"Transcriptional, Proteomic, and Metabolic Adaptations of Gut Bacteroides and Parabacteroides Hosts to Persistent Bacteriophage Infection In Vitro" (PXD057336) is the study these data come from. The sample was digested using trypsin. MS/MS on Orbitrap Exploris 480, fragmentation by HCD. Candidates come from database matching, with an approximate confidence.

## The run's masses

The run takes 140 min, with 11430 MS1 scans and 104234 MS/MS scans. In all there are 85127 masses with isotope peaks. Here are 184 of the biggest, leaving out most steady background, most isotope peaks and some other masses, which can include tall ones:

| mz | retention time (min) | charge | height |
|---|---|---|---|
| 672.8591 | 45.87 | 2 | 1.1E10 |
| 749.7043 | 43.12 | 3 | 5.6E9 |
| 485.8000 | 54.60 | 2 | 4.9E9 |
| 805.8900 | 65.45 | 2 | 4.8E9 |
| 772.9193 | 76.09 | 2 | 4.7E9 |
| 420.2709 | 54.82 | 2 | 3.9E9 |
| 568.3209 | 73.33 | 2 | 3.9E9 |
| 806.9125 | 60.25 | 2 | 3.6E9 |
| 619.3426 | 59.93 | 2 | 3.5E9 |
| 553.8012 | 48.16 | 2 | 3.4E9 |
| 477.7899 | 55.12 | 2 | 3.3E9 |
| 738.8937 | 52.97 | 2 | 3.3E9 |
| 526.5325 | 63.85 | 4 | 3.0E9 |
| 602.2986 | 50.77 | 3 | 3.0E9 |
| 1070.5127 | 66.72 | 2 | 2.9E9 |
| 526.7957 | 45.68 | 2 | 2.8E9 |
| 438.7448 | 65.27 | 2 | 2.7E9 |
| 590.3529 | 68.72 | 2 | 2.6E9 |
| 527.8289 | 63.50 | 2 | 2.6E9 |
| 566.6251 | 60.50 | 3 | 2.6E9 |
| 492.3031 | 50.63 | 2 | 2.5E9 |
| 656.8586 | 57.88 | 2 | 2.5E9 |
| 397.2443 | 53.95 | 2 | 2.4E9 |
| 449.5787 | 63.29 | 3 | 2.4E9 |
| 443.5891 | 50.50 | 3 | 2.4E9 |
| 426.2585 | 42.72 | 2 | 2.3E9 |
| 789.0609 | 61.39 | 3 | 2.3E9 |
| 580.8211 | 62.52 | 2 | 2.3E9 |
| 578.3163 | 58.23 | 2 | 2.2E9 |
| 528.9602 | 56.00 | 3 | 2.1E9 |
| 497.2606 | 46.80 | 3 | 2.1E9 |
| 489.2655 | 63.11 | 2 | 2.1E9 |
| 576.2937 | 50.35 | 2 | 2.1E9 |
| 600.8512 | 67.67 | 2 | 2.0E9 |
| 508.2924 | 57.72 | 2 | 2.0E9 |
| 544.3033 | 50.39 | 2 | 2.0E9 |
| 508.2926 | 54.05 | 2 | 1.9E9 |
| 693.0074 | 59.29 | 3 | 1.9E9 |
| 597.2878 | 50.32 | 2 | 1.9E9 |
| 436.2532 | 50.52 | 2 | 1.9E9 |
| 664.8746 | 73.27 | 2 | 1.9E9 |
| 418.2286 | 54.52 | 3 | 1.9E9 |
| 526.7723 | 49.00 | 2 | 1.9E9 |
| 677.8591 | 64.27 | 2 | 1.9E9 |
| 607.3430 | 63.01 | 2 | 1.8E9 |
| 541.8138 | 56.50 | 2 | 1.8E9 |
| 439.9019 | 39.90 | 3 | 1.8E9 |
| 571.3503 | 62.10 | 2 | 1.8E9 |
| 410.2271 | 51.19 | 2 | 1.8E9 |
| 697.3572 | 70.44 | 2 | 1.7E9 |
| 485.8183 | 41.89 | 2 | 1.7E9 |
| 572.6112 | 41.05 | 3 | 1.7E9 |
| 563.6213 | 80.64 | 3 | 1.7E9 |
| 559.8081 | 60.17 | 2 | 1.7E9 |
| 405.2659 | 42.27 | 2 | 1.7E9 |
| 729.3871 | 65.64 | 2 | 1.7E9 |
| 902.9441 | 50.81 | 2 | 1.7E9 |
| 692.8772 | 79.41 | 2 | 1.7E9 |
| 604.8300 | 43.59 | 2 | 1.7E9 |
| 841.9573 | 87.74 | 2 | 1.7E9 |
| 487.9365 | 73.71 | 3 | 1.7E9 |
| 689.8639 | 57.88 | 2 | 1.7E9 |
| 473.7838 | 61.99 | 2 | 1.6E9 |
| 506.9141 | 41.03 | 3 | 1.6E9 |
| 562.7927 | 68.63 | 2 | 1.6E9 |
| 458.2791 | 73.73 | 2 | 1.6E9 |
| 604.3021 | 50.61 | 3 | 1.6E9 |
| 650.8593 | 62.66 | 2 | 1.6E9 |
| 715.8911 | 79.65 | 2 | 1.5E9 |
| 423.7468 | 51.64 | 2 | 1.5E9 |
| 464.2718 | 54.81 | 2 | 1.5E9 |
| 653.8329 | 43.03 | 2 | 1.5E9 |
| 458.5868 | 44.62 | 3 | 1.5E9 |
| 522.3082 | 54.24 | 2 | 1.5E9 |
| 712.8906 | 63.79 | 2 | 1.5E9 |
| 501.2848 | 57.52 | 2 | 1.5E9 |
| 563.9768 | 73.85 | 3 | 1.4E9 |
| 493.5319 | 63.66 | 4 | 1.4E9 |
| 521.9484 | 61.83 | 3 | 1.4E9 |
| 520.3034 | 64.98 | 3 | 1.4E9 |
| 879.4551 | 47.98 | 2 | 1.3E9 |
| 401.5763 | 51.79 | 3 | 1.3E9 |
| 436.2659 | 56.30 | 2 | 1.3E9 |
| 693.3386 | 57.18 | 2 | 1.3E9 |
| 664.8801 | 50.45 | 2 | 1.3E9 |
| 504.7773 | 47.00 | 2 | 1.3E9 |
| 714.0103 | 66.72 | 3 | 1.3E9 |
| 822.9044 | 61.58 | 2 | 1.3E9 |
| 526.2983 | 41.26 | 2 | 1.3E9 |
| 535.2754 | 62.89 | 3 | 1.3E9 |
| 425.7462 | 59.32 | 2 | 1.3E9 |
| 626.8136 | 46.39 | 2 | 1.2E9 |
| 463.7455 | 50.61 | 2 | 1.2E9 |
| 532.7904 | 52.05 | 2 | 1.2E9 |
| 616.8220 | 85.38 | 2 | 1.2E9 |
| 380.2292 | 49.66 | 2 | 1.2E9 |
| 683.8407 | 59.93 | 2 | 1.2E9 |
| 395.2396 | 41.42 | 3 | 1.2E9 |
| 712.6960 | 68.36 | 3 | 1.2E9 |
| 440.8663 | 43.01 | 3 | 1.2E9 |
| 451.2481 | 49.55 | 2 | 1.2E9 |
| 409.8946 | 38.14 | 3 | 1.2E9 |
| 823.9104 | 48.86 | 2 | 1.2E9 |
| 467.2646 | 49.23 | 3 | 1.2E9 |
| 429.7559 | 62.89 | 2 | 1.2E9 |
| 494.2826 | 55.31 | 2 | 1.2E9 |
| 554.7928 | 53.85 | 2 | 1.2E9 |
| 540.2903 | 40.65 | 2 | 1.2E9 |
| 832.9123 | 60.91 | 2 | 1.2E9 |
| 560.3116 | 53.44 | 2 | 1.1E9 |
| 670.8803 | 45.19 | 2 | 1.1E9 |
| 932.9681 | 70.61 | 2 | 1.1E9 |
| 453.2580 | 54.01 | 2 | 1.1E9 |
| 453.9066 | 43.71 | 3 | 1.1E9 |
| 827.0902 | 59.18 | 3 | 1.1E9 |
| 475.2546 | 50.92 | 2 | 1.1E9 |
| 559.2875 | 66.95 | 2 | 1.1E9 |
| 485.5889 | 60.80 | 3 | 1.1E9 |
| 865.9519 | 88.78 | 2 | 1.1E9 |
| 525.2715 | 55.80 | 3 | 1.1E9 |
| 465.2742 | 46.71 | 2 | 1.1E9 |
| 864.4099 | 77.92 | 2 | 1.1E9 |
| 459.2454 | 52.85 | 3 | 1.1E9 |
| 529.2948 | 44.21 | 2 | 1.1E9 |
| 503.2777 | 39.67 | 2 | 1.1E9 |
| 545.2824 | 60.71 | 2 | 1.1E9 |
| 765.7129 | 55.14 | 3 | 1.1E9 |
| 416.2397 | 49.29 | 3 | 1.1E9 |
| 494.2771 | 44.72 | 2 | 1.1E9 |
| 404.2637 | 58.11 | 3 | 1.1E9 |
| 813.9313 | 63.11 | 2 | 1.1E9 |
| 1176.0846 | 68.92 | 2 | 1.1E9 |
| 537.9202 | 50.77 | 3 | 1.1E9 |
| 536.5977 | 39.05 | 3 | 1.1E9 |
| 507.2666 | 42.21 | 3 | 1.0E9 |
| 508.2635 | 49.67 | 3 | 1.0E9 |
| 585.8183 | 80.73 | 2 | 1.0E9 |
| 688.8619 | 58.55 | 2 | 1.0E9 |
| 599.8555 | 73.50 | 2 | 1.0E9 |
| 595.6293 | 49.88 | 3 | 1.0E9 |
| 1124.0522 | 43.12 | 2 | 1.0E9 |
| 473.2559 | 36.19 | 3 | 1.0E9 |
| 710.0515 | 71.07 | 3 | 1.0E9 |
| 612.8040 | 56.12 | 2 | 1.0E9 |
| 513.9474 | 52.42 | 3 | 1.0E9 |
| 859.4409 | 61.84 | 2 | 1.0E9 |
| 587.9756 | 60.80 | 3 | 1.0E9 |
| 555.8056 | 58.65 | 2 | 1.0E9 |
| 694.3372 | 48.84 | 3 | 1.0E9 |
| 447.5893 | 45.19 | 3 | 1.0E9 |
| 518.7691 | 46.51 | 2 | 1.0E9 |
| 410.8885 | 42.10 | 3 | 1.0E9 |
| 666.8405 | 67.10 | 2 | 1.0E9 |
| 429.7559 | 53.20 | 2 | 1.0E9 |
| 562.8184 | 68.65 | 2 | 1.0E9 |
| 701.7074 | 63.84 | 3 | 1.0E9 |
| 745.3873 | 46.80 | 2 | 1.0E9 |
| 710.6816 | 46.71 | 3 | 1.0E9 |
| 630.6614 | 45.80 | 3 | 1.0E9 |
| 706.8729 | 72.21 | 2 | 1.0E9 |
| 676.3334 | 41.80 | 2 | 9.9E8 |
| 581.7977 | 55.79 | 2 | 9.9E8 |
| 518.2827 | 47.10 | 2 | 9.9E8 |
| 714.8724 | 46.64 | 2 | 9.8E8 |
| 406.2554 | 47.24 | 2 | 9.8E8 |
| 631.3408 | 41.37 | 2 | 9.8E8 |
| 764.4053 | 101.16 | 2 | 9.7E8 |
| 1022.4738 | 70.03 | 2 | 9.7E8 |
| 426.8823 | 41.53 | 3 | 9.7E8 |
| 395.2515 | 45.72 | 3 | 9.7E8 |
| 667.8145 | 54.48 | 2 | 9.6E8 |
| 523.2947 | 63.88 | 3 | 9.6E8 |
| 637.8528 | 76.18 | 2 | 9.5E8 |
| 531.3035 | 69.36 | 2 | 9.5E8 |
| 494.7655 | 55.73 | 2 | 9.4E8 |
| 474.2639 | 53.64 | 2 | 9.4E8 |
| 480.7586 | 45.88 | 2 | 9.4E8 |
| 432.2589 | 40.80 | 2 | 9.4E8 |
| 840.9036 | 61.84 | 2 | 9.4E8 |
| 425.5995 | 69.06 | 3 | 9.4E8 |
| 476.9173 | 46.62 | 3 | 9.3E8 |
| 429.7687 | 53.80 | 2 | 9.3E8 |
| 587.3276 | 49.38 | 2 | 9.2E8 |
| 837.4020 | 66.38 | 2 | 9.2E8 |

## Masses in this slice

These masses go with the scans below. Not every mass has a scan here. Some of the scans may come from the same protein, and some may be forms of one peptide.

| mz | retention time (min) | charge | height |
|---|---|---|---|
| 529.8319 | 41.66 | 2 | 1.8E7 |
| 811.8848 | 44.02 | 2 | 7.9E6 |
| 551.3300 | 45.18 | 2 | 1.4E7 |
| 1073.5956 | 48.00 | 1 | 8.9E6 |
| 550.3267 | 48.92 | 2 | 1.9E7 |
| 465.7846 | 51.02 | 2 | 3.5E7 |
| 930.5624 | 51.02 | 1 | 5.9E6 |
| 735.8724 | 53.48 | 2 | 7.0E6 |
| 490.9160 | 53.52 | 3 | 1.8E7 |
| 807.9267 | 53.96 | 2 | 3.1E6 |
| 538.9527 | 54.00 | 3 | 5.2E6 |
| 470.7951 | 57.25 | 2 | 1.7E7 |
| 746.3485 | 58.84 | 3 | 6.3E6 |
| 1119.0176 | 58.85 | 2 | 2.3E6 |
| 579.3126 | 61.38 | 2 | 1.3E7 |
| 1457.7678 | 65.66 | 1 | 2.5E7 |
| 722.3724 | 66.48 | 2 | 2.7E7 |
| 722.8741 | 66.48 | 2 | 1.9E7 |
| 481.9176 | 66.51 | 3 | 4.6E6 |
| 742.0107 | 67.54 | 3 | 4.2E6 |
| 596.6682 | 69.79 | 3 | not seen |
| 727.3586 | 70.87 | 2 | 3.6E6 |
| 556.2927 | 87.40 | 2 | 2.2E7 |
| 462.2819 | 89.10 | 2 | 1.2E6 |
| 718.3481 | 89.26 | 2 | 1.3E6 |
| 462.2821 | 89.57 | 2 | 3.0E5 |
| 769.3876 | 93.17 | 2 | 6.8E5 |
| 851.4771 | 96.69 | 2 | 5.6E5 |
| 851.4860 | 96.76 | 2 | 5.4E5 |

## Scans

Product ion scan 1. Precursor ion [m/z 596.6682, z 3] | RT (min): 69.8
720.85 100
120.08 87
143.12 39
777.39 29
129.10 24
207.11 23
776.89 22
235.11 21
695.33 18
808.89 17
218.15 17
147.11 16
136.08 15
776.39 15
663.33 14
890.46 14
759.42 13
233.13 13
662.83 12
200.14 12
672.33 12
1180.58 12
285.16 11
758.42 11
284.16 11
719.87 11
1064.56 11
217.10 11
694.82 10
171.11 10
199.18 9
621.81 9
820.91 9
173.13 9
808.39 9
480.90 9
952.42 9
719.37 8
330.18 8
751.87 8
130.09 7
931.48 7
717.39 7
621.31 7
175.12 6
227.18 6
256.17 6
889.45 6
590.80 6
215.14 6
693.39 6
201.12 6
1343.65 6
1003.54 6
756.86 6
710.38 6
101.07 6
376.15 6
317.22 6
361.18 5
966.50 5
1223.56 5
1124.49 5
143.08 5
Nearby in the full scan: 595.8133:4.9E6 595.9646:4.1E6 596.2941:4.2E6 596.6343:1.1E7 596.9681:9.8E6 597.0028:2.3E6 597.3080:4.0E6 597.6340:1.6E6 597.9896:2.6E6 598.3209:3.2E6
Annotation: no ion series assigned
Possible identities: no confident match

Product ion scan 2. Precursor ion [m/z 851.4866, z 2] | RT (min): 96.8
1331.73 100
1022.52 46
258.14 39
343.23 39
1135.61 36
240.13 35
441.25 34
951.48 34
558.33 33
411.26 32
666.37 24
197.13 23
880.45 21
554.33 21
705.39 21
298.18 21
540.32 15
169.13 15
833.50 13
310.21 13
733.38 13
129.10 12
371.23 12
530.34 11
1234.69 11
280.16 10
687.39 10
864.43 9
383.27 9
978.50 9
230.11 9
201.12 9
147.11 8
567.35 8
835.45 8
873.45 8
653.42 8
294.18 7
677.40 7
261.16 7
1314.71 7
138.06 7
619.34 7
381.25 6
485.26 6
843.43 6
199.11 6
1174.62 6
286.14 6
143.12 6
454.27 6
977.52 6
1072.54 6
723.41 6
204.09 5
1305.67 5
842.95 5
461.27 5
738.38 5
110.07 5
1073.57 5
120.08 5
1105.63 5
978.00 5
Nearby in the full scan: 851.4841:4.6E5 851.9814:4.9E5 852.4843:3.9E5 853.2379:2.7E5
Annotation: [(147.11, "y1"), (461.27, "y4"), (619.34, "y6"), (733.38, "y7"), (880.45, "y8"), (951.48, "y9"), (1022.52, "y10"), (1135.61, "y11"), (1234.69, "y12"), (1331.73, "y13"), (666.37, "y13^2+"), (201.12, "b2"), (258.14, "b3"), (371.23, "b4"), (567.35, "b6"), (129.10, "y1-H2O"), (1314.71, "y13-NH3"), (240.13, "b3-H2O"), (343.23, "a4"), (169.13, "internal-PV-CO"), (197.13, "internal-PV"), (310.21, "internal-LPV"), (381.25, "internal-PVIA"), (120.08, "immonium F")]
Possible identities:
#1 LSGLPVIAAFNGTSNLK, probable
Source protein: Chain length determinant protein (DWX27_05975, A0A3E4L0J0, Bacteroides intestinalis)

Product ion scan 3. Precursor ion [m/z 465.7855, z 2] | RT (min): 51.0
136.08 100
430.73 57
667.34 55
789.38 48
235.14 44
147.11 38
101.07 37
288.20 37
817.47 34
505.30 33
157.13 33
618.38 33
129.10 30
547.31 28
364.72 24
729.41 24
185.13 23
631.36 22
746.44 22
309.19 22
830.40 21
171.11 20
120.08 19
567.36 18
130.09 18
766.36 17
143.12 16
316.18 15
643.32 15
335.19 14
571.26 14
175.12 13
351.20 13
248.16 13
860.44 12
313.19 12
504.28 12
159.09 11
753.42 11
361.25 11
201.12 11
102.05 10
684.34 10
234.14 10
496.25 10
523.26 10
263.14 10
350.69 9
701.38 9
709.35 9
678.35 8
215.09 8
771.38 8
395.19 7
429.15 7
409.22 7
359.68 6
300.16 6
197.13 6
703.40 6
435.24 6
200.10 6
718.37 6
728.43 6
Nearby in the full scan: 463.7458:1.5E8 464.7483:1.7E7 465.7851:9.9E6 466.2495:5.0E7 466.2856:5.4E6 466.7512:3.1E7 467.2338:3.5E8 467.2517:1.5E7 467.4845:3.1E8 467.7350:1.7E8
Annotation: [(147.11, "y1"), (234.14, "y2"), (335.19, "y3"), (505.30, "y5"), (618.38, "y6"), (746.44, "y7"), (185.13, "b2"), (313.19, "b3"), (129.10, "y1-H2O"), (130.09, "y1-NH3"), (728.43, "y7-H2O"), (729.41, "y7-NH3"), (364.72, "y7-H2O^2+"), (157.13, "a2"), (101.07, "immonium Q")]
Possible identities:
#1 LAQLGLTSK, confident
Source protein: Chain length determinant protein (DWX27_05975, A0A3E4L0J0, Bacteroides intestinalis)

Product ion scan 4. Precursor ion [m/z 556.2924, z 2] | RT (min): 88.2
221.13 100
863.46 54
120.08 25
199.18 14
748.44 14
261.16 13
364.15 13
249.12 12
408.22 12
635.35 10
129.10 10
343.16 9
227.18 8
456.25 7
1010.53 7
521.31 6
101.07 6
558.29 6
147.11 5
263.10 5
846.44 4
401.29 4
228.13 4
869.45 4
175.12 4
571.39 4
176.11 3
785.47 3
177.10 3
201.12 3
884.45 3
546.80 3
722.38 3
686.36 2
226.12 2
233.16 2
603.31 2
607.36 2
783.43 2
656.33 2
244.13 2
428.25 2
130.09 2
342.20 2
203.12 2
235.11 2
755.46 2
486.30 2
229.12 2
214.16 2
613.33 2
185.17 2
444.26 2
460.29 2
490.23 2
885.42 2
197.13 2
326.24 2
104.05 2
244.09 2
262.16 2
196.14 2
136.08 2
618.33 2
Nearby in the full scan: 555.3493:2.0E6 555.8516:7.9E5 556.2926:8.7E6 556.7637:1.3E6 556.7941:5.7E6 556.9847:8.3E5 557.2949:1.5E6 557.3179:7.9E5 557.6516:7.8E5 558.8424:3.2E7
Annotation: [(147.11, "y1"), (261.16, "y2"), (408.22, "y3"), (521.31, "y4"), (635.35, "y5"), (748.44, "y6"), (863.46, "y7"), (1010.53, "y8"), (249.12, "b2"), (364.15, "b3"), (129.10, "y1-H2O"), (130.09, "y1-NH3"), (244.13, "y2-NH3"), (618.33, "y5-NH3"), (846.44, "y7-NH3"), (221.13, "a2"), (201.12, "internal-DL-CO"), (228.13, "internal-LN"), (229.12, "internal-DL"), (235.11, "internal-FD-CO"), (263.10, "internal-FD"), (343.16, "internal-DLN"), (456.25, "internal-DLNL"), (490.23, "internal-FDLN"), (120.08, "immonium F")]
Possible identities:
#1 TFDLNLFNK, confident
Source protein: Large ribosomal subunit protein bL28 (rpmB, Q8A999, Bacteroides thetaiotaomicron)

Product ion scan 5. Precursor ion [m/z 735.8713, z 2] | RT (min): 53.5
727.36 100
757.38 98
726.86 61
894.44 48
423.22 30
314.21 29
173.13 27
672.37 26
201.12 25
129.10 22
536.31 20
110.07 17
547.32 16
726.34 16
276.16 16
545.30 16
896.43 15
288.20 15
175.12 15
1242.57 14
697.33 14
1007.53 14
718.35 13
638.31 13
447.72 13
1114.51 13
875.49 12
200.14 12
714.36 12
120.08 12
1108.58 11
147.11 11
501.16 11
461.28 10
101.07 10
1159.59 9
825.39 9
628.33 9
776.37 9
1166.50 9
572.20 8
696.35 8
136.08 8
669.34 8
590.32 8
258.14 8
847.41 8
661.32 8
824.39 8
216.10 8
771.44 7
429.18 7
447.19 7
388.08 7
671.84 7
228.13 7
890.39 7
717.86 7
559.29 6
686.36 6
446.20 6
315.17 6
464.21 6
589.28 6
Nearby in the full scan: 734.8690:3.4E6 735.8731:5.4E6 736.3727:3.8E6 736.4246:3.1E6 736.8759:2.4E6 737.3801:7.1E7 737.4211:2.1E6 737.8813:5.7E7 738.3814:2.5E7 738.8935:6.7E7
Annotation: [(175.12, "y1"), (288.20, "y2"), (545.30, "y4"), (757.38, "y6"), (894.44, "y7"), (447.72, "y7^2+"), (1007.53, "y8"), (1108.58, "y9"), (628.33, "y10^2+"), (671.84, "y11^2+"), (216.10, "b2"), (464.21, "b4"), (714.36, "b6"), (446.20, "b4-H2O"), (447.19, "b4-NH3"), (559.29, "b5-H2O"), (696.35, "b6-H2O"), (697.33, "b6-NH3"), (1166.50, "b10-NH3"), (101.07, "a1"), (686.36, "a6"), (726.86, "precursor-H2O^2+"), (727.36, "precursor-NH3^2+"), (110.07, "immonium H"), (120.08, "immonium F")]
Possible identities:
#1 QSFTLHPDQELR, confident
Source protein: Methane oxygenase PmoA (BILFYP9_01384, A0A6N2T4V6, Bacteroides intestinalis)

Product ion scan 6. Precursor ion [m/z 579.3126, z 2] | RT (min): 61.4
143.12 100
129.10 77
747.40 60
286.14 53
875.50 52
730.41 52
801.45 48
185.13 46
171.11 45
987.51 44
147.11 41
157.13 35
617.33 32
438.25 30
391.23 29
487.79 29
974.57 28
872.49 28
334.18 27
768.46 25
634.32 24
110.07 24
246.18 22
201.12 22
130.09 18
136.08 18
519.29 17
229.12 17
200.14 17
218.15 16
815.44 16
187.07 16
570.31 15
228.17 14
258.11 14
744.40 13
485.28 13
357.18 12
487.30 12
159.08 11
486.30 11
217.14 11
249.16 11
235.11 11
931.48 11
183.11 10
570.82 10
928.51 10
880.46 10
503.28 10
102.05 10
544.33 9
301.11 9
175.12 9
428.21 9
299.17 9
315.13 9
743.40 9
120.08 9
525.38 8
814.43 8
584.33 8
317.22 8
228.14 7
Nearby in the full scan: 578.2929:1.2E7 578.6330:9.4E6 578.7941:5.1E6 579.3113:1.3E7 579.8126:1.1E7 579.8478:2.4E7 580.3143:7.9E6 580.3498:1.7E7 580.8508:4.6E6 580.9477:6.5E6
Annotation: [(147.11, "y1"), (218.15, "y2"), (317.22, "y3"), (503.28, "y5"), (617.33, "y6"), (730.41, "y7"), (801.45, "y8"), (872.49, "y9"), (987.51, "y10"), (171.11, "b2"), (286.14, "b3"), (357.18, "b4"), (428.21, "b5"), (129.10, "y1-H2O"), (130.09, "y1-NH3"), (200.14, "y2-H2O"), (201.12, "y2-NH3"), (485.28, "y5-H2O"), (143.12, "a2"), (570.31, "precursor-H2O^2+"), (258.11, "internal-DAA"), (299.17, "internal-ALN"), (301.11, "internal-NDA")]
Possible identities:
#1 GLDAALNDAVAK, confident
Source protein: Large ribosomal subunit protein bL28 (rpmB, Q8A999, Bacteroides thetaiotaomicron)
Likely also present: ALVKLDGAPFK/2 at m/z 579.85, with b2 185.13, y3 391.23, y5 519.29, b5 525.38, y6 634.32, y7 747.40, b8 768.46, y8 875.50, y9 974.57

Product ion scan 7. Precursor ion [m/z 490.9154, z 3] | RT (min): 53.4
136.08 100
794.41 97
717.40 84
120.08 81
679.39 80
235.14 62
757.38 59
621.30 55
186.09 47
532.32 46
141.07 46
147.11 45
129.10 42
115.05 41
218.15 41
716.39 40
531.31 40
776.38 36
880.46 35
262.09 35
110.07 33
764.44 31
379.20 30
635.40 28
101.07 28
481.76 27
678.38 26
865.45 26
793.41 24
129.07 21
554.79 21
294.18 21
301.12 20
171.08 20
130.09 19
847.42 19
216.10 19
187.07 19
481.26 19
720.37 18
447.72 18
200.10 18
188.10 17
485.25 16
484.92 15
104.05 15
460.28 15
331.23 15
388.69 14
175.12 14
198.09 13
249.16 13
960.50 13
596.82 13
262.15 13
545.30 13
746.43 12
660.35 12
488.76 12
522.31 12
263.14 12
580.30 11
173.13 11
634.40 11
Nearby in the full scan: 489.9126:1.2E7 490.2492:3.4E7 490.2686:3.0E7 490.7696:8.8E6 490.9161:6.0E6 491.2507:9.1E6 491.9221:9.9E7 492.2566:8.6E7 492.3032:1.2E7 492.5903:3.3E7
Same neutral mass as scan 5, at another charge and at about the same time. Recurring here: that scan's b2, y1, y4, y6 and y7^2+.
Annotation: [(175.12, "y1"), (545.30, "y4"), (757.38, "y6"), (379.20, "y6^2+"), (447.72, "y7^2+"), (554.79, "y9^2+"), (216.10, "b2"), (198.09, "b2-H2O"), (793.41, "b7-H2O"), (101.07, "a1"), (188.10, "a2"), (484.92, "precursor-H2O^3+"), (485.25, "precursor-NH3^3+"), (110.07, "immonium H"), (120.08, "immonium F")]
Possible identities:
#1 QSFTLHPDQELR, confident
Source protein: Methane oxygenase PmoA (BILFYP9_01384, A0A6N2T4V6, Bacteroides intestinalis)
Likely also present: GGADFAEIAK/2 at m/z 489.75, with b2 115.05, y1 147.11, b3 186.09, y2 218.15, b4 301.12, y3 331.23, y4 460.28, y5 531.31, y6 678.38

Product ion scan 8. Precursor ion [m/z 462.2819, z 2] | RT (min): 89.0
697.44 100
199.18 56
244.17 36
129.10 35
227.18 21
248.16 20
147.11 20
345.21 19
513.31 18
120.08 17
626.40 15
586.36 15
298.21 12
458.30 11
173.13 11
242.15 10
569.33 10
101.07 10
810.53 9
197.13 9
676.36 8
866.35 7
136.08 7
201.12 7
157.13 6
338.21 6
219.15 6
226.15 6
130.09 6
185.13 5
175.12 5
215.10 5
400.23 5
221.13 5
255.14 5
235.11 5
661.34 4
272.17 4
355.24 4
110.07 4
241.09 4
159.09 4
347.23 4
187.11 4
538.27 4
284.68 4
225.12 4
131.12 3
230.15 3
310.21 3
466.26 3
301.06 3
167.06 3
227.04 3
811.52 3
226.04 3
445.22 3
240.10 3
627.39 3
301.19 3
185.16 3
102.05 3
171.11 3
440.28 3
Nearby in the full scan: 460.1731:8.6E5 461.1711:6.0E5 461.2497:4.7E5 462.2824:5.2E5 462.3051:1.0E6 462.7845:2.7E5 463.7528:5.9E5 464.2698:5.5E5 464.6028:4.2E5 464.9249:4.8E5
Annotation: [(147.11, "y1"), (244.17, "y2"), (345.21, "y3"), (458.30, "y4"), (586.36, "y5"), (225.12, "b2"), (338.21, "b3"), (466.26, "b4"), (129.10, "y1-H2O"), (130.09, "y1-NH3"), (226.15, "y2-H2O"), (440.28, "y4-H2O"), (569.33, "y5-NH3"), (284.68, "y5-H2O^2+"), (197.13, "a2"), (310.21, "a3"), (355.24, "internal-LLQ"), (101.07, "immonium Q")]
Possible identities:
#1 (pyro)-QLLQITPK, confident
Source protein: Chain length determinant protein (DWX27_05975, A0A3E4L0J0, Bacteroides intestinalis)
Likely also present: IIAILQPR/2 at m/z 462.31, with y1 175.12, b2 227.18, y2 272.17, b3 298.21, y3 400.23, y4 513.31, y5 626.40, y6 697.44

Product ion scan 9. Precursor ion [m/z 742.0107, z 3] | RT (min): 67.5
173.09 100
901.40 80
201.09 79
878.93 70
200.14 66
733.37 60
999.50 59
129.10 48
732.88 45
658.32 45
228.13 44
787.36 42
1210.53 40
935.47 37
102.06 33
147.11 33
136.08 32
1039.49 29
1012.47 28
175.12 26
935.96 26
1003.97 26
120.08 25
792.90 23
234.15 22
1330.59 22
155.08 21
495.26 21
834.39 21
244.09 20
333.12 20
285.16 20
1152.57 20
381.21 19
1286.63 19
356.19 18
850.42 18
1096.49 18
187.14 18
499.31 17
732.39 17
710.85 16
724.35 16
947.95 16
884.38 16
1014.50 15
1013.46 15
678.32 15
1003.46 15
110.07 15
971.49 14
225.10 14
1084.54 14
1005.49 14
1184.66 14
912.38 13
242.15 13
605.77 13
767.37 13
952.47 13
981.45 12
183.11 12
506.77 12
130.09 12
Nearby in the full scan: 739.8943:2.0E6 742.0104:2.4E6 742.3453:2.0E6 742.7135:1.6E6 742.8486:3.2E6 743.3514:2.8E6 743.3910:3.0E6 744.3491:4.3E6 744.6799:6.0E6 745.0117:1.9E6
Annotation: [(147.11, "y1"), (234.15, "y2"), (381.21, "y3"), (495.26, "y4"), (658.32, "y5"), (787.36, "y6"), (901.40, "y7"), (1014.50, "y8"), (1330.59, "y11"), (834.39, "y14^2+"), (947.95, "y16^2+"), (1012.47, "y17^2+"), (201.09, "b2"), (981.45, "b9"), (1096.49, "b10"), (1210.53, "b11"), (605.77, "b11^2+"), (129.10, "y1-H2O"), (130.09, "y1-NH3"), (884.38, "y7-NH3"), (1003.46, "y17-H2O^2+"), (1003.97, "y17-NH3^2+"), (173.09, "a2"), (225.10, "internal-SH"), (244.09, "internal-EN"), (102.06, "immonium E"), (110.07, "immonium H"), (120.08, "immonium F"), (136.08, "immonium Y")]
Possible identities:
#1 AEENISHLSDNLNEYNFSK, confident
Source protein: Chain length determinant protein (DWX27_05975, A0A3E4L0J0, Bacteroides intestinalis)
Likely also present: NLGALGDGGAITTHDAELATTAR/3 at m/z 742.38, with y1 175.12, b2 228.13, b3 285.16, b4 356.19, y10 1084.54, y12 1286.63

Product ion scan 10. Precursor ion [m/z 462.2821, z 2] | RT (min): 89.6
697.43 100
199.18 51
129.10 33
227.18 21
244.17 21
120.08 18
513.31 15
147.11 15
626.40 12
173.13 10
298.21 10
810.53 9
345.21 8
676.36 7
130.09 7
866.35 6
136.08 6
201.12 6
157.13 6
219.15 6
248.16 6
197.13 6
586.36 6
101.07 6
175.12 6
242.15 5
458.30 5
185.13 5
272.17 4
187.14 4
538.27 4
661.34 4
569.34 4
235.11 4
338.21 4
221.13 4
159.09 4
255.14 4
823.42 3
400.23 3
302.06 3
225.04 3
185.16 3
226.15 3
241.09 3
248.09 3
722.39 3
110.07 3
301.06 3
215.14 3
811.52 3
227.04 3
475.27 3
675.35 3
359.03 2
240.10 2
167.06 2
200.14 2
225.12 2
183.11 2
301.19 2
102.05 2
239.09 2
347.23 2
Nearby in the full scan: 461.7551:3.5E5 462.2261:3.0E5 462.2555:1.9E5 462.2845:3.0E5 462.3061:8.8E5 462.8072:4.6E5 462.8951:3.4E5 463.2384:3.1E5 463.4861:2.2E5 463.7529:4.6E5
The same precursor as scan 8. Shared peaks include scan 8's b2, b3, y1, y2, y3, y4 and y5.
Annotation: [(147.11, "y1"), (244.17, "y2"), (345.21, "y3"), (458.30, "y4"), (586.36, "y5"), (225.12, "b2"), (338.21, "b3"), (129.10, "y1-H2O"), (130.09, "y1-NH3"), (226.15, "y2-H2O"), (197.13, "a2"), (101.07, "immonium Q")]
Possible identities:
#1 (pyro)-QLLQITPK, probable
Source protein: Chain length determinant protein (DWX27_05975, A0A3E4L0J0, Bacteroides intestinalis)
Likely also present: IIAILQPR/2 at m/z 462.31, with y1 175.12, b2 227.18, y2 272.17, b3 298.21, y3 400.23, y4 513.31, y5 626.40, y6 697.43

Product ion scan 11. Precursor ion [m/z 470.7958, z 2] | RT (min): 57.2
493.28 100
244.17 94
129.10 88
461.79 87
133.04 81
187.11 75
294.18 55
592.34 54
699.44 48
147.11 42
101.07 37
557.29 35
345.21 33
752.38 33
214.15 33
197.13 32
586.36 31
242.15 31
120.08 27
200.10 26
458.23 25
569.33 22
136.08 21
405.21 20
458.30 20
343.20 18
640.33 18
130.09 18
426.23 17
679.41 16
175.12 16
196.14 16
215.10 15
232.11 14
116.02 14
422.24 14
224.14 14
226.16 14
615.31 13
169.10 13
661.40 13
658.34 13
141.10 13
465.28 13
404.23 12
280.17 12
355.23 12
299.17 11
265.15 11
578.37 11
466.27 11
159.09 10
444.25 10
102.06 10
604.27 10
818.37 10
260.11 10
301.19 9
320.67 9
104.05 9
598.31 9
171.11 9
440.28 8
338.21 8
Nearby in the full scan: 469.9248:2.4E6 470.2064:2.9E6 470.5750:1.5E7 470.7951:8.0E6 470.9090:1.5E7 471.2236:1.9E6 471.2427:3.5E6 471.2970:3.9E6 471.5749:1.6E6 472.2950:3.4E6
Relative to scan 10, the neutral mass is about 17.03 Da heavier. Recurring here: scan 10's y1, y2, y3, y4 and y5. Shifted by that mass: scan 10's b2 to 242.15, b3 to 355.23.
Annotation: [(147.11, "y1"), (244.17, "y2"), (345.21, "y3"), (458.30, "y4"), (586.36, "y5"), (699.44, "y6"), (242.15, "b2"), (355.23, "b3"), (129.10, "y1-H2O"), (130.09, "y1-NH3"), (226.16, "y2-H2O"), (569.33, "y5-NH3"), (224.14, "b2-H2O"), (465.28, "b4-H2O"), (466.27, "b4-NH3"), (578.37, "b5-H2O"), (101.07, "a1"), (214.15, "a2"), (461.79, "precursor-H2O^2+")]
Possible identities:
#1 QLLQITPK, confident
Source protein: Chain length determinant protein (DWX27_05975, A0A3E4L0J0, Bacteroides intestinalis)
Likely also present: DVKDVTC(cam)VAQFK/3 at m/z 470.57, with b2 215.10, y2 294.18, b3 343.20, y3 422.24, b4 458.23, y4 493.28, b5 557.29, y5 592.34, b6 658.34, y6 752.38, b7 818.37

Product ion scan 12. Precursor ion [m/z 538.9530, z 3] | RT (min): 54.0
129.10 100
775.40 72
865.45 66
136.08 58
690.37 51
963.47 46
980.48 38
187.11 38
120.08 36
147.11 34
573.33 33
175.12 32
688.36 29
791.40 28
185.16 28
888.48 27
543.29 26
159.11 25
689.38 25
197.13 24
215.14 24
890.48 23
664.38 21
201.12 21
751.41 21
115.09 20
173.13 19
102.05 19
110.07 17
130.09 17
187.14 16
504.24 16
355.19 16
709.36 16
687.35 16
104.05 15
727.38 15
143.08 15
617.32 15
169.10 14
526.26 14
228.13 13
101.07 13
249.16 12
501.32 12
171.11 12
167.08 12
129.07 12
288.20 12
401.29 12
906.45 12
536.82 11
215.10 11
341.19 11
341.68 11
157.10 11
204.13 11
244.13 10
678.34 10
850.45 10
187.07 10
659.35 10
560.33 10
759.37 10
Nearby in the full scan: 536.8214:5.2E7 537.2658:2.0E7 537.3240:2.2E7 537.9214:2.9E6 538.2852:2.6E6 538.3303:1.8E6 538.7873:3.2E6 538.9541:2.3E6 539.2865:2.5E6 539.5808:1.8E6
Annotation: [(175.12, "y1"), (288.20, "y2"), (401.29, "y3"), (573.33, "y5"), (688.36, "y6"), (775.40, "y7"), (888.48, "y8"), (543.29, "b6"), (727.38, "b8"), (526.26, "b6-NH3"), (709.36, "b8-H2O"), (355.19, "b8-H2O^2+")]
Possible identities:
#1 SKGVGNPSLSDGDILR, confident
Source protein: DNA polymerase III subunit delta (holA, A0A139KRC1, Bacteroides intestinalis)

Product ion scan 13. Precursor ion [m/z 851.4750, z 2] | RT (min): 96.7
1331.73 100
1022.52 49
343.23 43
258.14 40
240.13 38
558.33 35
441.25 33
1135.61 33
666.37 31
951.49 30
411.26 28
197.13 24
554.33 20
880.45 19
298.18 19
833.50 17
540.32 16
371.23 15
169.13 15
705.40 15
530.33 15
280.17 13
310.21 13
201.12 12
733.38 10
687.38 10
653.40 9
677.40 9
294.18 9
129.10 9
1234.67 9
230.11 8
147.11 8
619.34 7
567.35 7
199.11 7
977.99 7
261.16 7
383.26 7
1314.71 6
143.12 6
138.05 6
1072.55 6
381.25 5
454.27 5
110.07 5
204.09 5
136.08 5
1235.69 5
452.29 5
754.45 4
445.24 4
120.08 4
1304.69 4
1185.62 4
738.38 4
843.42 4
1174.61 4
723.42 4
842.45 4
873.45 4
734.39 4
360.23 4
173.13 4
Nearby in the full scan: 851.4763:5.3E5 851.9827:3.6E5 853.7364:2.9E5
Same precursor as scan 2 and at about the same time. Recurring here: scan 2's y7, y8, y9, y10, y11, y12, y13 and y13^2+.
Annotation: [(147.11, "y1"), (619.34, "y6"), (733.38, "y7"), (880.45, "y8"), (951.49, "y9"), (1022.52, "y10"), (1135.61, "y11"), (1234.67, "y12"), (1331.73, "y13"), (666.37, "y13^2+"), (201.12, "b2"), (258.14, "b3"), (371.23, "b4"), (567.35, "b6"), (129.10, "y1-H2O"), (1314.71, "y13-NH3"), (240.13, "b3-H2O"), (173.13, "a2"), (343.23, "a4"), (169.13, "internal-PV-CO"), (197.13, "internal-PV"), (310.21, "internal-LPV"), (381.25, "internal-PVIA"), (452.29, "internal-PVIAA"), (120.08, "immonium F")]
Possible identities:
#1 LSGLPVIAAFNGTSNLK, probable
Source protein: Chain length determinant protein (DWX27_05975, A0A3E4L0J0, Bacteroides intestinalis)

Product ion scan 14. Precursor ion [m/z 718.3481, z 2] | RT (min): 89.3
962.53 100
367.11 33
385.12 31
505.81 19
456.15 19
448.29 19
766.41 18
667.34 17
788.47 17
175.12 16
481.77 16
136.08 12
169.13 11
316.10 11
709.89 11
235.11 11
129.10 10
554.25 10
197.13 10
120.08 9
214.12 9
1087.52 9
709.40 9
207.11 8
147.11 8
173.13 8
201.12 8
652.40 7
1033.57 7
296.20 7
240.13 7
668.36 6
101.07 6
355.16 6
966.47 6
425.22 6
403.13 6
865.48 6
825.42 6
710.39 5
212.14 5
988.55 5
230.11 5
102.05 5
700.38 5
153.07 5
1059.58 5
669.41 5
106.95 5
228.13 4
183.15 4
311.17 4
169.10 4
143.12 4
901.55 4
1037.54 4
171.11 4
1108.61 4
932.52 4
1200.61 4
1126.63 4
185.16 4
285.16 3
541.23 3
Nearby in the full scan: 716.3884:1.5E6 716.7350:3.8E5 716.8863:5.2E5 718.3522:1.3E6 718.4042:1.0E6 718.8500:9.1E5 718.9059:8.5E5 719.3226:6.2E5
Annotation: [(175.12, "y1"), (425.22, "y3"), (554.25, "y4"), (667.34, "y5"), (766.41, "y6"), (865.48, "y7"), (962.53, "y8"), (481.77, "y8^2+"), (1033.57, "y9"), (316.10, "b3"), (403.13, "b4"), (385.12, "b4-H2O"), (456.15, "b5-H2O"), (169.10, "internal-AP"), (169.13, "internal-PV-CO"), (197.13, "internal-PV"), (296.20, "internal-PVV"), (102.05, "immonium E"), (136.08, "immonium Y")]
Possible identities:
#1 C(pyrocam)ATSAPVVLESYR, likely
Source protein: Methane oxygenase PmoA (BILFYP9_01384, A0A6N2T4V6, Bacteroides intestinalis), if the peptide is right

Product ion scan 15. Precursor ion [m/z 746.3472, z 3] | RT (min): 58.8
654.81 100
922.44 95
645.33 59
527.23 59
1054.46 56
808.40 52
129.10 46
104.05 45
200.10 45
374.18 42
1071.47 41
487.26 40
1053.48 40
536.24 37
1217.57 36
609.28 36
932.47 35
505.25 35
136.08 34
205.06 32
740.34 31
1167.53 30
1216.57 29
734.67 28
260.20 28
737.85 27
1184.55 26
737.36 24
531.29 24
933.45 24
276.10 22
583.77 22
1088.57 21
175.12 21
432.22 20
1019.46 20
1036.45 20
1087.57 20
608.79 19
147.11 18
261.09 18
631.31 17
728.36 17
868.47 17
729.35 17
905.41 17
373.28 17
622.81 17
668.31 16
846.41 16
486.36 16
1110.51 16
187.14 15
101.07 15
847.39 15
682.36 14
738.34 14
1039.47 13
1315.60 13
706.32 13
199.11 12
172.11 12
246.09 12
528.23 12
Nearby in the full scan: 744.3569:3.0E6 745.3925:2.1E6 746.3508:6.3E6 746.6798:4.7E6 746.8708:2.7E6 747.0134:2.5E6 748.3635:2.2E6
Annotation: [(175.12, "y1"), (432.22, "y3"), (531.29, "y4"), (645.33, "y5"), (808.40, "y6"), (922.44, "y7"), (1053.48, "y8"), (1019.46, "y16^2+"), (200.10, "b2"), (1071.47, "b9"), (536.24, "b9^2+"), (1184.55, "b10"), (1315.60, "b11"), (905.41, "y7-NH3"), (1036.45, "y8-NH3"), (1167.53, "b10-NH3"), (706.32, "b12-H2O^2+"), (101.07, "a1"), (172.11, "a2"), (740.34, "precursor-H2O^3+"), (246.09, "internal-MN"), (104.05, "immonium M"), (136.08, "immonium Y")]
Possible identities:
#1 QALNREEDDLMNYNVQER, confident
Source protein: Chain length determinant protein (DWX27_05975, A0A3E4L0J0, Bacteroides intestinalis)

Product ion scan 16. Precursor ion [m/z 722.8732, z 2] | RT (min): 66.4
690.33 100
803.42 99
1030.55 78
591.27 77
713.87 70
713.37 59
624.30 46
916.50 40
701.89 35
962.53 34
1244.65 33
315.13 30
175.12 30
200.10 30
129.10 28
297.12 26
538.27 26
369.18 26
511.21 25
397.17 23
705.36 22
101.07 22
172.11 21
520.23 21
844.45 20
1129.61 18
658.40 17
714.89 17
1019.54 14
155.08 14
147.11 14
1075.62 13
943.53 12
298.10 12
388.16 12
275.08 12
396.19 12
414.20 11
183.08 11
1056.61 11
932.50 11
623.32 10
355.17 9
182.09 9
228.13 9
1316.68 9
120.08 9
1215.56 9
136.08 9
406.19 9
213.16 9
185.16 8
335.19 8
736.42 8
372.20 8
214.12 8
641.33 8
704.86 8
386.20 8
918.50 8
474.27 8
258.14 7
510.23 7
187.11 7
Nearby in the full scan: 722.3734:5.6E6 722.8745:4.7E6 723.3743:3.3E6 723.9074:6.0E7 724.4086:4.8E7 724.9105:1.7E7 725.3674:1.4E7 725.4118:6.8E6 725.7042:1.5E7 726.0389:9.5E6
Annotation: [(175.12, "y1"), (406.19, "y3"), (520.23, "y4"), (591.27, "y5"), (690.33, "y6"), (803.42, "y7"), (916.50, "y8"), (1030.55, "y9"), (1129.61, "y10"), (1244.65, "y11"), (200.10, "b2"), (315.13, "b3"), (414.20, "b4"), (641.33, "b6"), (182.09, "b2-H2O"), (183.08, "b2-NH3"), (297.12, "b3-H2O"), (298.10, "b3-NH3"), (396.19, "b4-H2O"), (397.17, "b4-NH3"), (510.23, "b5-H2O"), (511.21, "b5-NH3"), (623.32, "b6-H2O"), (624.30, "b6-NH3"), (101.07, "a1"), (172.11, "a2"), (386.20, "a4"), (713.37, "precursor-H2O^2+"), (185.16, "internal-LV-CO"), (213.16, "internal-LV"), (214.12, "internal-VN"), (228.13, "internal-NL"), (713.87, "precursor-H2O^2+ isotope")]
Possible identities:
#1 QADVNLLVANAC(cam)R at M+1, confident
Source protein: Chain length determinant protein (DWX27_05975, A0A3E4L0J0, Bacteroides intestinalis)

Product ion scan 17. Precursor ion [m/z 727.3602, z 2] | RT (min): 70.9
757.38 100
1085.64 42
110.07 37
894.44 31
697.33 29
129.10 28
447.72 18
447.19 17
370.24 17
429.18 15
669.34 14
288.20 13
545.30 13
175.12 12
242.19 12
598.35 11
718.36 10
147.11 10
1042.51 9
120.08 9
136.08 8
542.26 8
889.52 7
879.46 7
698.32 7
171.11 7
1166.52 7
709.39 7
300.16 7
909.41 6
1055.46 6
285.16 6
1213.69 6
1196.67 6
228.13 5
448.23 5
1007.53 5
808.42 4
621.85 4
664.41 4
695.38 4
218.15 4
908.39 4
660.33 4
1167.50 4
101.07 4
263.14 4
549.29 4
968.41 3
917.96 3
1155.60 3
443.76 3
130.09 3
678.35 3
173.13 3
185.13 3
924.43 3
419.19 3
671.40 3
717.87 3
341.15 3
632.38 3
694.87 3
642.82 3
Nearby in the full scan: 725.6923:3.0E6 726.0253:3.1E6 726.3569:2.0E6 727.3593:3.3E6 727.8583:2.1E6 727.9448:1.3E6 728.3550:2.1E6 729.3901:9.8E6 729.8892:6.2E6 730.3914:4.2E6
Compared with scan 7, this peptide measures about 17.02 Da lighter. Recurring here: scan 7's y1, y4, y6 and y7^2+.
Annotation: [(175.12, "y1"), (288.20, "y2"), (545.30, "y4"), (660.33, "y5"), (757.38, "y6"), (894.44, "y7"), (447.72, "y7^2+"), (1007.53, "y8"), (447.19, "b4"), (697.33, "b6"), (909.41, "b8"), (1166.52, "b10"), (429.18, "b4-H2O"), (542.26, "b5-H2O"), (419.19, "a4"), (669.34, "a6"), (718.36, "precursor-H2O^2+"), (341.15, "internal-PDQ"), (101.07, "immonium Q"), (110.07, "immonium H"), (120.08, "immonium F")]
Possible identities:
#1 (pyro)-QSFTLHPDQELR, confident
Source protein: Methane oxygenase PmoA (BILFYP9_01384, A0A6N2T4V6, Bacteroides intestinalis)

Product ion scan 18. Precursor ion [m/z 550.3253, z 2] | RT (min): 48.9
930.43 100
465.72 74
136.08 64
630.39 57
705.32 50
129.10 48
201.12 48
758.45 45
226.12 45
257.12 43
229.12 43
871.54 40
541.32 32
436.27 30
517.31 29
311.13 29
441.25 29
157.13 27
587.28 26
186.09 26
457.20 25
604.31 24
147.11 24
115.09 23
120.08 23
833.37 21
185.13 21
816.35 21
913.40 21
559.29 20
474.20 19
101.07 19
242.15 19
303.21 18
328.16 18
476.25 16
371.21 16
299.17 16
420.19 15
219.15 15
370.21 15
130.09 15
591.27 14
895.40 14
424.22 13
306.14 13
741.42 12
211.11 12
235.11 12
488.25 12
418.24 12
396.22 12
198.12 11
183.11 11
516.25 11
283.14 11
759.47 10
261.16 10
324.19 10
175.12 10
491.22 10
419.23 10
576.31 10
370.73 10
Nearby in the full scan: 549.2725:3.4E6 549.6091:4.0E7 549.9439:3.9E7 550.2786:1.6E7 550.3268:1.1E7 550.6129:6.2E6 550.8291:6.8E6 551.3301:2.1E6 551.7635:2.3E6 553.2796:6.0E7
Annotation: [(147.11, "y1"), (303.21, "y2"), (418.24, "y3"), (517.31, "y4"), (630.39, "y5"), (758.45, "y6"), (871.54, "y7"), (436.27, "y7^2+"), (229.12, "b2"), (129.10, "y1-H2O"), (130.09, "y1-NH3"), (741.42, "y6-NH3"), (370.73, "y6-H2O^2+"), (371.21, "y6-NH3^2+"), (211.11, "b2-H2O"), (324.19, "b3-H2O"), (201.12, "a2"), (541.32, "precursor-H2O^2+"), (101.07, "immonium Q")]
Possible identities:
#1 EVLQLVDRK, confident
Source protein: Chain length determinant protein (DWX27_05975, A0A3E4L0J0, Bacteroides intestinalis)
Likely also present: LANAAYIPQNDNTNK/3 at m/z 549.61, with b2 185.13, y2 261.16, b3 299.17, b4 370.21, b5 441.25, y4 476.25, y5 591.27, b6 604.31, y6 705.32, y7 833.37, y8 930.43

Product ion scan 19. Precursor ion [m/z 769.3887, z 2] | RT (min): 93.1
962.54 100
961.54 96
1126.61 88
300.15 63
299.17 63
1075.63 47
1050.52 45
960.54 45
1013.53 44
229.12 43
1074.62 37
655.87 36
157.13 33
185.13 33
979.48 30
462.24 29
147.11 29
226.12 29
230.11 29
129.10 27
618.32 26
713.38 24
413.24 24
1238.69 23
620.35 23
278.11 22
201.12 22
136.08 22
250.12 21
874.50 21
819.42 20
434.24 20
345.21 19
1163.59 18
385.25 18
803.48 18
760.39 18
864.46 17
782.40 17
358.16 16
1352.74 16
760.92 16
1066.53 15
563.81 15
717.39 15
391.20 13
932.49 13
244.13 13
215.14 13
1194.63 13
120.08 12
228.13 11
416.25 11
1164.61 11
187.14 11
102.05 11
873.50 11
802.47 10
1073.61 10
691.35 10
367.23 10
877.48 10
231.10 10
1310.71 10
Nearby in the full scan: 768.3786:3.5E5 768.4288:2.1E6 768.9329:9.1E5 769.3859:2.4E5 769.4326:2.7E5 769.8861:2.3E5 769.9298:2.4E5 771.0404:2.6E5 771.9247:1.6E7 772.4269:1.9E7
Annotation: [(618.32, "y6"), (717.39, "y7"), (864.46, "y8"), (979.48, "y9"), (1050.52, "y10"), (244.13, "b3"), (226.12, "b3-H2O"), (760.39, "precursor-H2O^2+"), (120.08, "immonium F")]
Possible identities:
#1 ATAMLADFVGADLSR, probable
Source protein: DNA polymerase III subunit delta (holA, A0A139KRC1, Bacteroides intestinalis)
Likely also present: ALNYISAAEAASLIK/2 at m/z 767.93, with y1 147.11, b2 185.13, b3 299.17, b4 462.24, y8 802.47, y9 873.50, y10 960.54, y11 1073.61

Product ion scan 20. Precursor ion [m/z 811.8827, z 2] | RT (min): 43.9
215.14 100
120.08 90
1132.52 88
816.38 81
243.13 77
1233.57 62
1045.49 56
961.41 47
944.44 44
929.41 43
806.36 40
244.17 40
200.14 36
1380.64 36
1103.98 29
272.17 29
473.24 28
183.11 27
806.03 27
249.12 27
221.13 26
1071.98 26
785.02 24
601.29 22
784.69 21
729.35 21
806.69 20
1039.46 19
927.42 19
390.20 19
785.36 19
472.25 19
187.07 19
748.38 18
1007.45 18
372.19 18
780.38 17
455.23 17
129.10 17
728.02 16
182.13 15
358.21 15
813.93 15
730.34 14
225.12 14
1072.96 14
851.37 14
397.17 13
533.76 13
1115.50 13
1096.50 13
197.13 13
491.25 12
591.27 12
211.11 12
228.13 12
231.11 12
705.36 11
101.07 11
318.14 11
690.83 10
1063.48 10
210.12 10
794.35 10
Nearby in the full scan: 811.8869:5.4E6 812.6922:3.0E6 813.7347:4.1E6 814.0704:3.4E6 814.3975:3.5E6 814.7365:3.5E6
Annotation: [(244.17, "y2"), (358.21, "y3"), (472.25, "y4"), (601.29, "y5"), (729.35, "y6"), (816.38, "y7"), (944.44, "y8"), (1045.49, "y9"), (1132.52, "y10"), (1233.57, "y11"), (1380.64, "y12"), (690.83, "y12^2+"), (243.13, "b2"), (390.20, "b3"), (491.25, "b4"), (129.10, "y1-H2O"), (455.23, "y4-NH3"), (927.42, "y8-NH3"), (1115.50, "y10-NH3"), (225.12, "b2-H2O"), (372.19, "b3-H2O"), (473.24, "b4-H2O"), (215.14, "a2"), (221.13, "internal-FT-CO"), (231.11, "internal-FT-H2O"), (249.12, "internal-FT"), (101.07, "immonium Q"), (120.08, "immonium F")]
Possible identities:
#1 EIFTSTQSQENNPK, confident
Source protein: Chain length determinant protein (DWX27_05975, A0A3E4L0J0, Bacteroides intestinalis)

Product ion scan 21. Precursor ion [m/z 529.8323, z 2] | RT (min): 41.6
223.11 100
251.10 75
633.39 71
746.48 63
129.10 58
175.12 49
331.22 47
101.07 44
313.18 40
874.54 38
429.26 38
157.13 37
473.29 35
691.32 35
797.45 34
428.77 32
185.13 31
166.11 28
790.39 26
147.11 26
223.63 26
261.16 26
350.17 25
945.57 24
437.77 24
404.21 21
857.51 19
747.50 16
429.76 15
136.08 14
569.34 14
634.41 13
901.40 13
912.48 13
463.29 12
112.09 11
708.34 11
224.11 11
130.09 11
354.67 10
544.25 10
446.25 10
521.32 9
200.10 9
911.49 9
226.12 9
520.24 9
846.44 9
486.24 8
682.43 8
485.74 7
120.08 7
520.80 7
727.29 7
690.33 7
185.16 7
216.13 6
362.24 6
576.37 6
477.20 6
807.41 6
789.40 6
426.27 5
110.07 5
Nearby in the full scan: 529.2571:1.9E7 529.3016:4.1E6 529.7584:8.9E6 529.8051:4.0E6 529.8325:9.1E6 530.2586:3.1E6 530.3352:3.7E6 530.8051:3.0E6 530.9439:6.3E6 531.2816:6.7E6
Relative to scan 3, the neutral mass is about 128.09 Da heavier. Shared peaks include that scan's b2, b3 and y1. Moved by the same mass: that scan's y2 to 362.24 (y3 here), y3 to 463.29 (y4 here), y5 to 633.39 (y6 here), y6 to 746.48 (y7 here), y7 to 874.54 (y8 here).
Annotation: [(147.11, "y1"), (362.24, "y3"), (463.29, "y4"), (576.37, "y5"), (633.39, "y6"), (746.48, "y7"), (874.54, "y8"), (437.77, "y8^2+"), (945.57, "y9"), (473.29, "y9^2+"), (185.13, "b2"), (313.18, "b3"), (426.27, "b4"), (129.10, "y1-H2O"), (130.09, "y1-NH3"), (857.51, "y8-NH3"), (428.77, "y8-H2O^2+"), (429.26, "y8-NH3^2+"), (157.13, "a2"), (521.32, "precursor-NH3^2+"), (101.07, "immonium Q")]
Possible identities:
#1 LAQLGLTSKK, confident
Source protein: Chain length determinant protein (DWX27_05975, A0A3E4L0J0, Bacteroides intestinalis)

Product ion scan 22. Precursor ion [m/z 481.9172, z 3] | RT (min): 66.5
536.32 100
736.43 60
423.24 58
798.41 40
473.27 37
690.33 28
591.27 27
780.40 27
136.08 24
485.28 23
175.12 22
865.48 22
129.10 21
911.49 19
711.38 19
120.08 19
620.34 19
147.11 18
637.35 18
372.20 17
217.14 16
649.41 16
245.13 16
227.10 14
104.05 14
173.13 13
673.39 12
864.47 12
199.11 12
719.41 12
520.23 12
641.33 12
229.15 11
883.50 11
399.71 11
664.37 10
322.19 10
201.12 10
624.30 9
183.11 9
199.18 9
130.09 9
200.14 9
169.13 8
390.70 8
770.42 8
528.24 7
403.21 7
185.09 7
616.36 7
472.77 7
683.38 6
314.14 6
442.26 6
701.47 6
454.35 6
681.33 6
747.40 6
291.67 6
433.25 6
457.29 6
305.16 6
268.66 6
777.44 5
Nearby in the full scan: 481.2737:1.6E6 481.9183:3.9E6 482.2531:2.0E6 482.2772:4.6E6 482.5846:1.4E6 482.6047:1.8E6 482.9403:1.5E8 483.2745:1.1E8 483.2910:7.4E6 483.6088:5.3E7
Annotation: [(175.12, "y1"), (520.23, "y4"), (591.27, "y5"), (690.33, "y6"), (528.24, "b5"), (641.33, "b6"), (624.30, "b6-NH3")]
Possible identities:
#1 QADVNLLVANAC(cam)R, probable
Source protein: Chain length determinant protein (DWX27_05975, A0A3E4L0J0, Bacteroides intestinalis)

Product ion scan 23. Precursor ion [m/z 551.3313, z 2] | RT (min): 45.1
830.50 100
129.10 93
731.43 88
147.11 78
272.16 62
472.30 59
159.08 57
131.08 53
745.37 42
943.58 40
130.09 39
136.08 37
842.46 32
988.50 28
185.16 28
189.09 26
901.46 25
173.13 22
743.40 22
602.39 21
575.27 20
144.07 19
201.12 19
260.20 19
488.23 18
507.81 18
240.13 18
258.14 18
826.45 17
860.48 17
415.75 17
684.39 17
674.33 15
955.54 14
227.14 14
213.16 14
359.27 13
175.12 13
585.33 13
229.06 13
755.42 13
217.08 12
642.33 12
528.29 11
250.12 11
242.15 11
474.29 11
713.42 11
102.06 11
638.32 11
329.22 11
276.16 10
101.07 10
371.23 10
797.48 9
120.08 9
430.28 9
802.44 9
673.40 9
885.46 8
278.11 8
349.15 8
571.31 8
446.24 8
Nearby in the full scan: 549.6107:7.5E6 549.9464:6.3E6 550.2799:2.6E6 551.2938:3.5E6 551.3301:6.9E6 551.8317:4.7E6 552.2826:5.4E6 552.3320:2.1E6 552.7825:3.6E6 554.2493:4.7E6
Annotation: [(147.11, "y1"), (260.20, "y2"), (359.27, "y3"), (474.29, "y4"), (602.39, "y5"), (731.43, "y6"), (830.50, "y7"), (415.75, "y7^2+"), (943.58, "y8"), (472.30, "y8^2+"), (507.81, "y9^2+"), (159.08, "b2"), (272.16, "b3"), (371.23, "b4"), (743.40, "b7"), (842.46, "b8"), (955.54, "b9"), (129.10, "y1-H2O"), (130.09, "y1-NH3"), (713.42, "y6-H2O"), (131.08, "a2"), (185.16, "internal-LV-CO"), (213.16, "internal-LV"), (102.06, "immonium E")]
Possible identities:
#1 SALVEKDVLK, confident
Source protein: DNA polymerase III subunit delta (holA, A0A139KRC1, Bacteroides intestinalis)
Likely also present: ISGVAVSPDEK/2 at m/z 551.29, with b2 201.12, b3 258.14, y2 276.16, y4 488.23, y5 575.27, y7 745.37, y9 901.46, y10 988.50

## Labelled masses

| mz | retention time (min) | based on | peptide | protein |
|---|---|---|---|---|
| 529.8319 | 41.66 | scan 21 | LAQLGLTSKK | Chain length determinant protein (A0A3E4L0J0) |
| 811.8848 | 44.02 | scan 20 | EIFTSTQSQENNPK | Chain length determinant protein (A0A3E4L0J0) |
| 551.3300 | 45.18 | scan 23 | SALVEKDVLK | holA |
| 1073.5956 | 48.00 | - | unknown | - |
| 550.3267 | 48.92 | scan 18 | EVLQLVDRK | Chain length determinant protein (A0A3E4L0J0) |
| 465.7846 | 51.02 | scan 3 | LAQLGLTSK | Chain length determinant protein (A0A3E4L0J0) |
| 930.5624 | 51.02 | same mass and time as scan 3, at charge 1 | LAQLGLTSK | Chain length determinant protein (A0A3E4L0J0) |
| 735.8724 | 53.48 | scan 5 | QSFTLHPDQELR | Methane oxygenase PmoA (A0A6N2T4V6) |
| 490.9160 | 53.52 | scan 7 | QSFTLHPDQELR | Methane oxygenase PmoA (A0A6N2T4V6) |
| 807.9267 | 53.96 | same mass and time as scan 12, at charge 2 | SKGVGNPSLSDGDILR | holA |
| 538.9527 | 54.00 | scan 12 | SKGVGNPSLSDGDILR | holA |
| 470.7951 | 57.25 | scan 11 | QLLQITPK | Chain length determinant protein (A0A3E4L0J0) |
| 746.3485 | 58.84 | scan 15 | QALNREEDDLMNYNVQER | Chain length determinant protein (A0A3E4L0J0) |
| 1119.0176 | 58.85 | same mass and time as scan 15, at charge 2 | QALNREEDDLMNYNVQER | Chain length determinant protein (A0A3E4L0J0) |
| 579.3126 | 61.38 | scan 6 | GLDAALNDAVAK | rpmB |
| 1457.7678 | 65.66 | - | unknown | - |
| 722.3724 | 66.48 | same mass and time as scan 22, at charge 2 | QADVNLLVANAC(cam)R | Chain length determinant protein (A0A3E4L0J0) |
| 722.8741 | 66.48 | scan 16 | QADVNLLVANAC(cam)R at M+1 | Chain length determinant protein (A0A3E4L0J0) |
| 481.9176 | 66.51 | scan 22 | QADVNLLVANAC(cam)R | Chain length determinant protein (A0A3E4L0J0) |
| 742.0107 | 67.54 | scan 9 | AEENISHLSDNLNEYNFSK | Chain length determinant protein (A0A3E4L0J0) |
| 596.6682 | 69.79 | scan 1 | unknown | - |
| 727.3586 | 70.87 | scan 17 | (pyro)-QSFTLHPDQELR | Methane oxygenase PmoA (A0A6N2T4V6) |
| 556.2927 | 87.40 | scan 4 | TFDLNLFNK | rpmB |
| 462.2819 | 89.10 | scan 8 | (pyro)-QLLQITPK | Chain length determinant protein (A0A3E4L0J0) |
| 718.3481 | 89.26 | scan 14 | C(pyrocam)ATSAPVVLESYR (uncertain) | Methane oxygenase PmoA (A0A6N2T4V6), if the peptide is right |
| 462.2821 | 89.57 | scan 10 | (pyro)-QLLQITPK | Chain length determinant protein (A0A3E4L0J0) |
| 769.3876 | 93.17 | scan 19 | ATAMLADFVGADLSR | holA |
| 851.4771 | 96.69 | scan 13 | LSGLPVIAAFNGTSNLK | Chain length determinant protein (A0A3E4L0J0) |
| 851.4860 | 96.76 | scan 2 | LSGLPVIAAFNGTSNLK | Chain length determinant protein (A0A3E4L0J0) |

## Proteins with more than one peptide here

- Scans 2, 3, 8, 9, 10, 11, 13, 15, 16, 18, 20, 21 and 22: 9 peptides of Chain length determinant protein (DWX27_05975, A0A3E4L0J0, Bacteroides intestinalis). These scans cover residues 114-130, 232-249, 323-336, 347-365, 508-524, 642-654 and 708-717 of its 721 residues.
- Scans 4 and 6: 2 peptides of Large ribosomal subunit protein bL28 (rpmB, Q8A999, Bacteroides thetaiotaomicron). These scans cover residues 28-36 and 63-74 of its 86 residues.
- Scans 12, 19 and 23: 3 peptides of DNA polymerase III subunit delta (holA, A0A139KRC1, Bacteroides intestinalis). These scans cover residues 166-180, 221-230 and 316-331 of its 339 residues.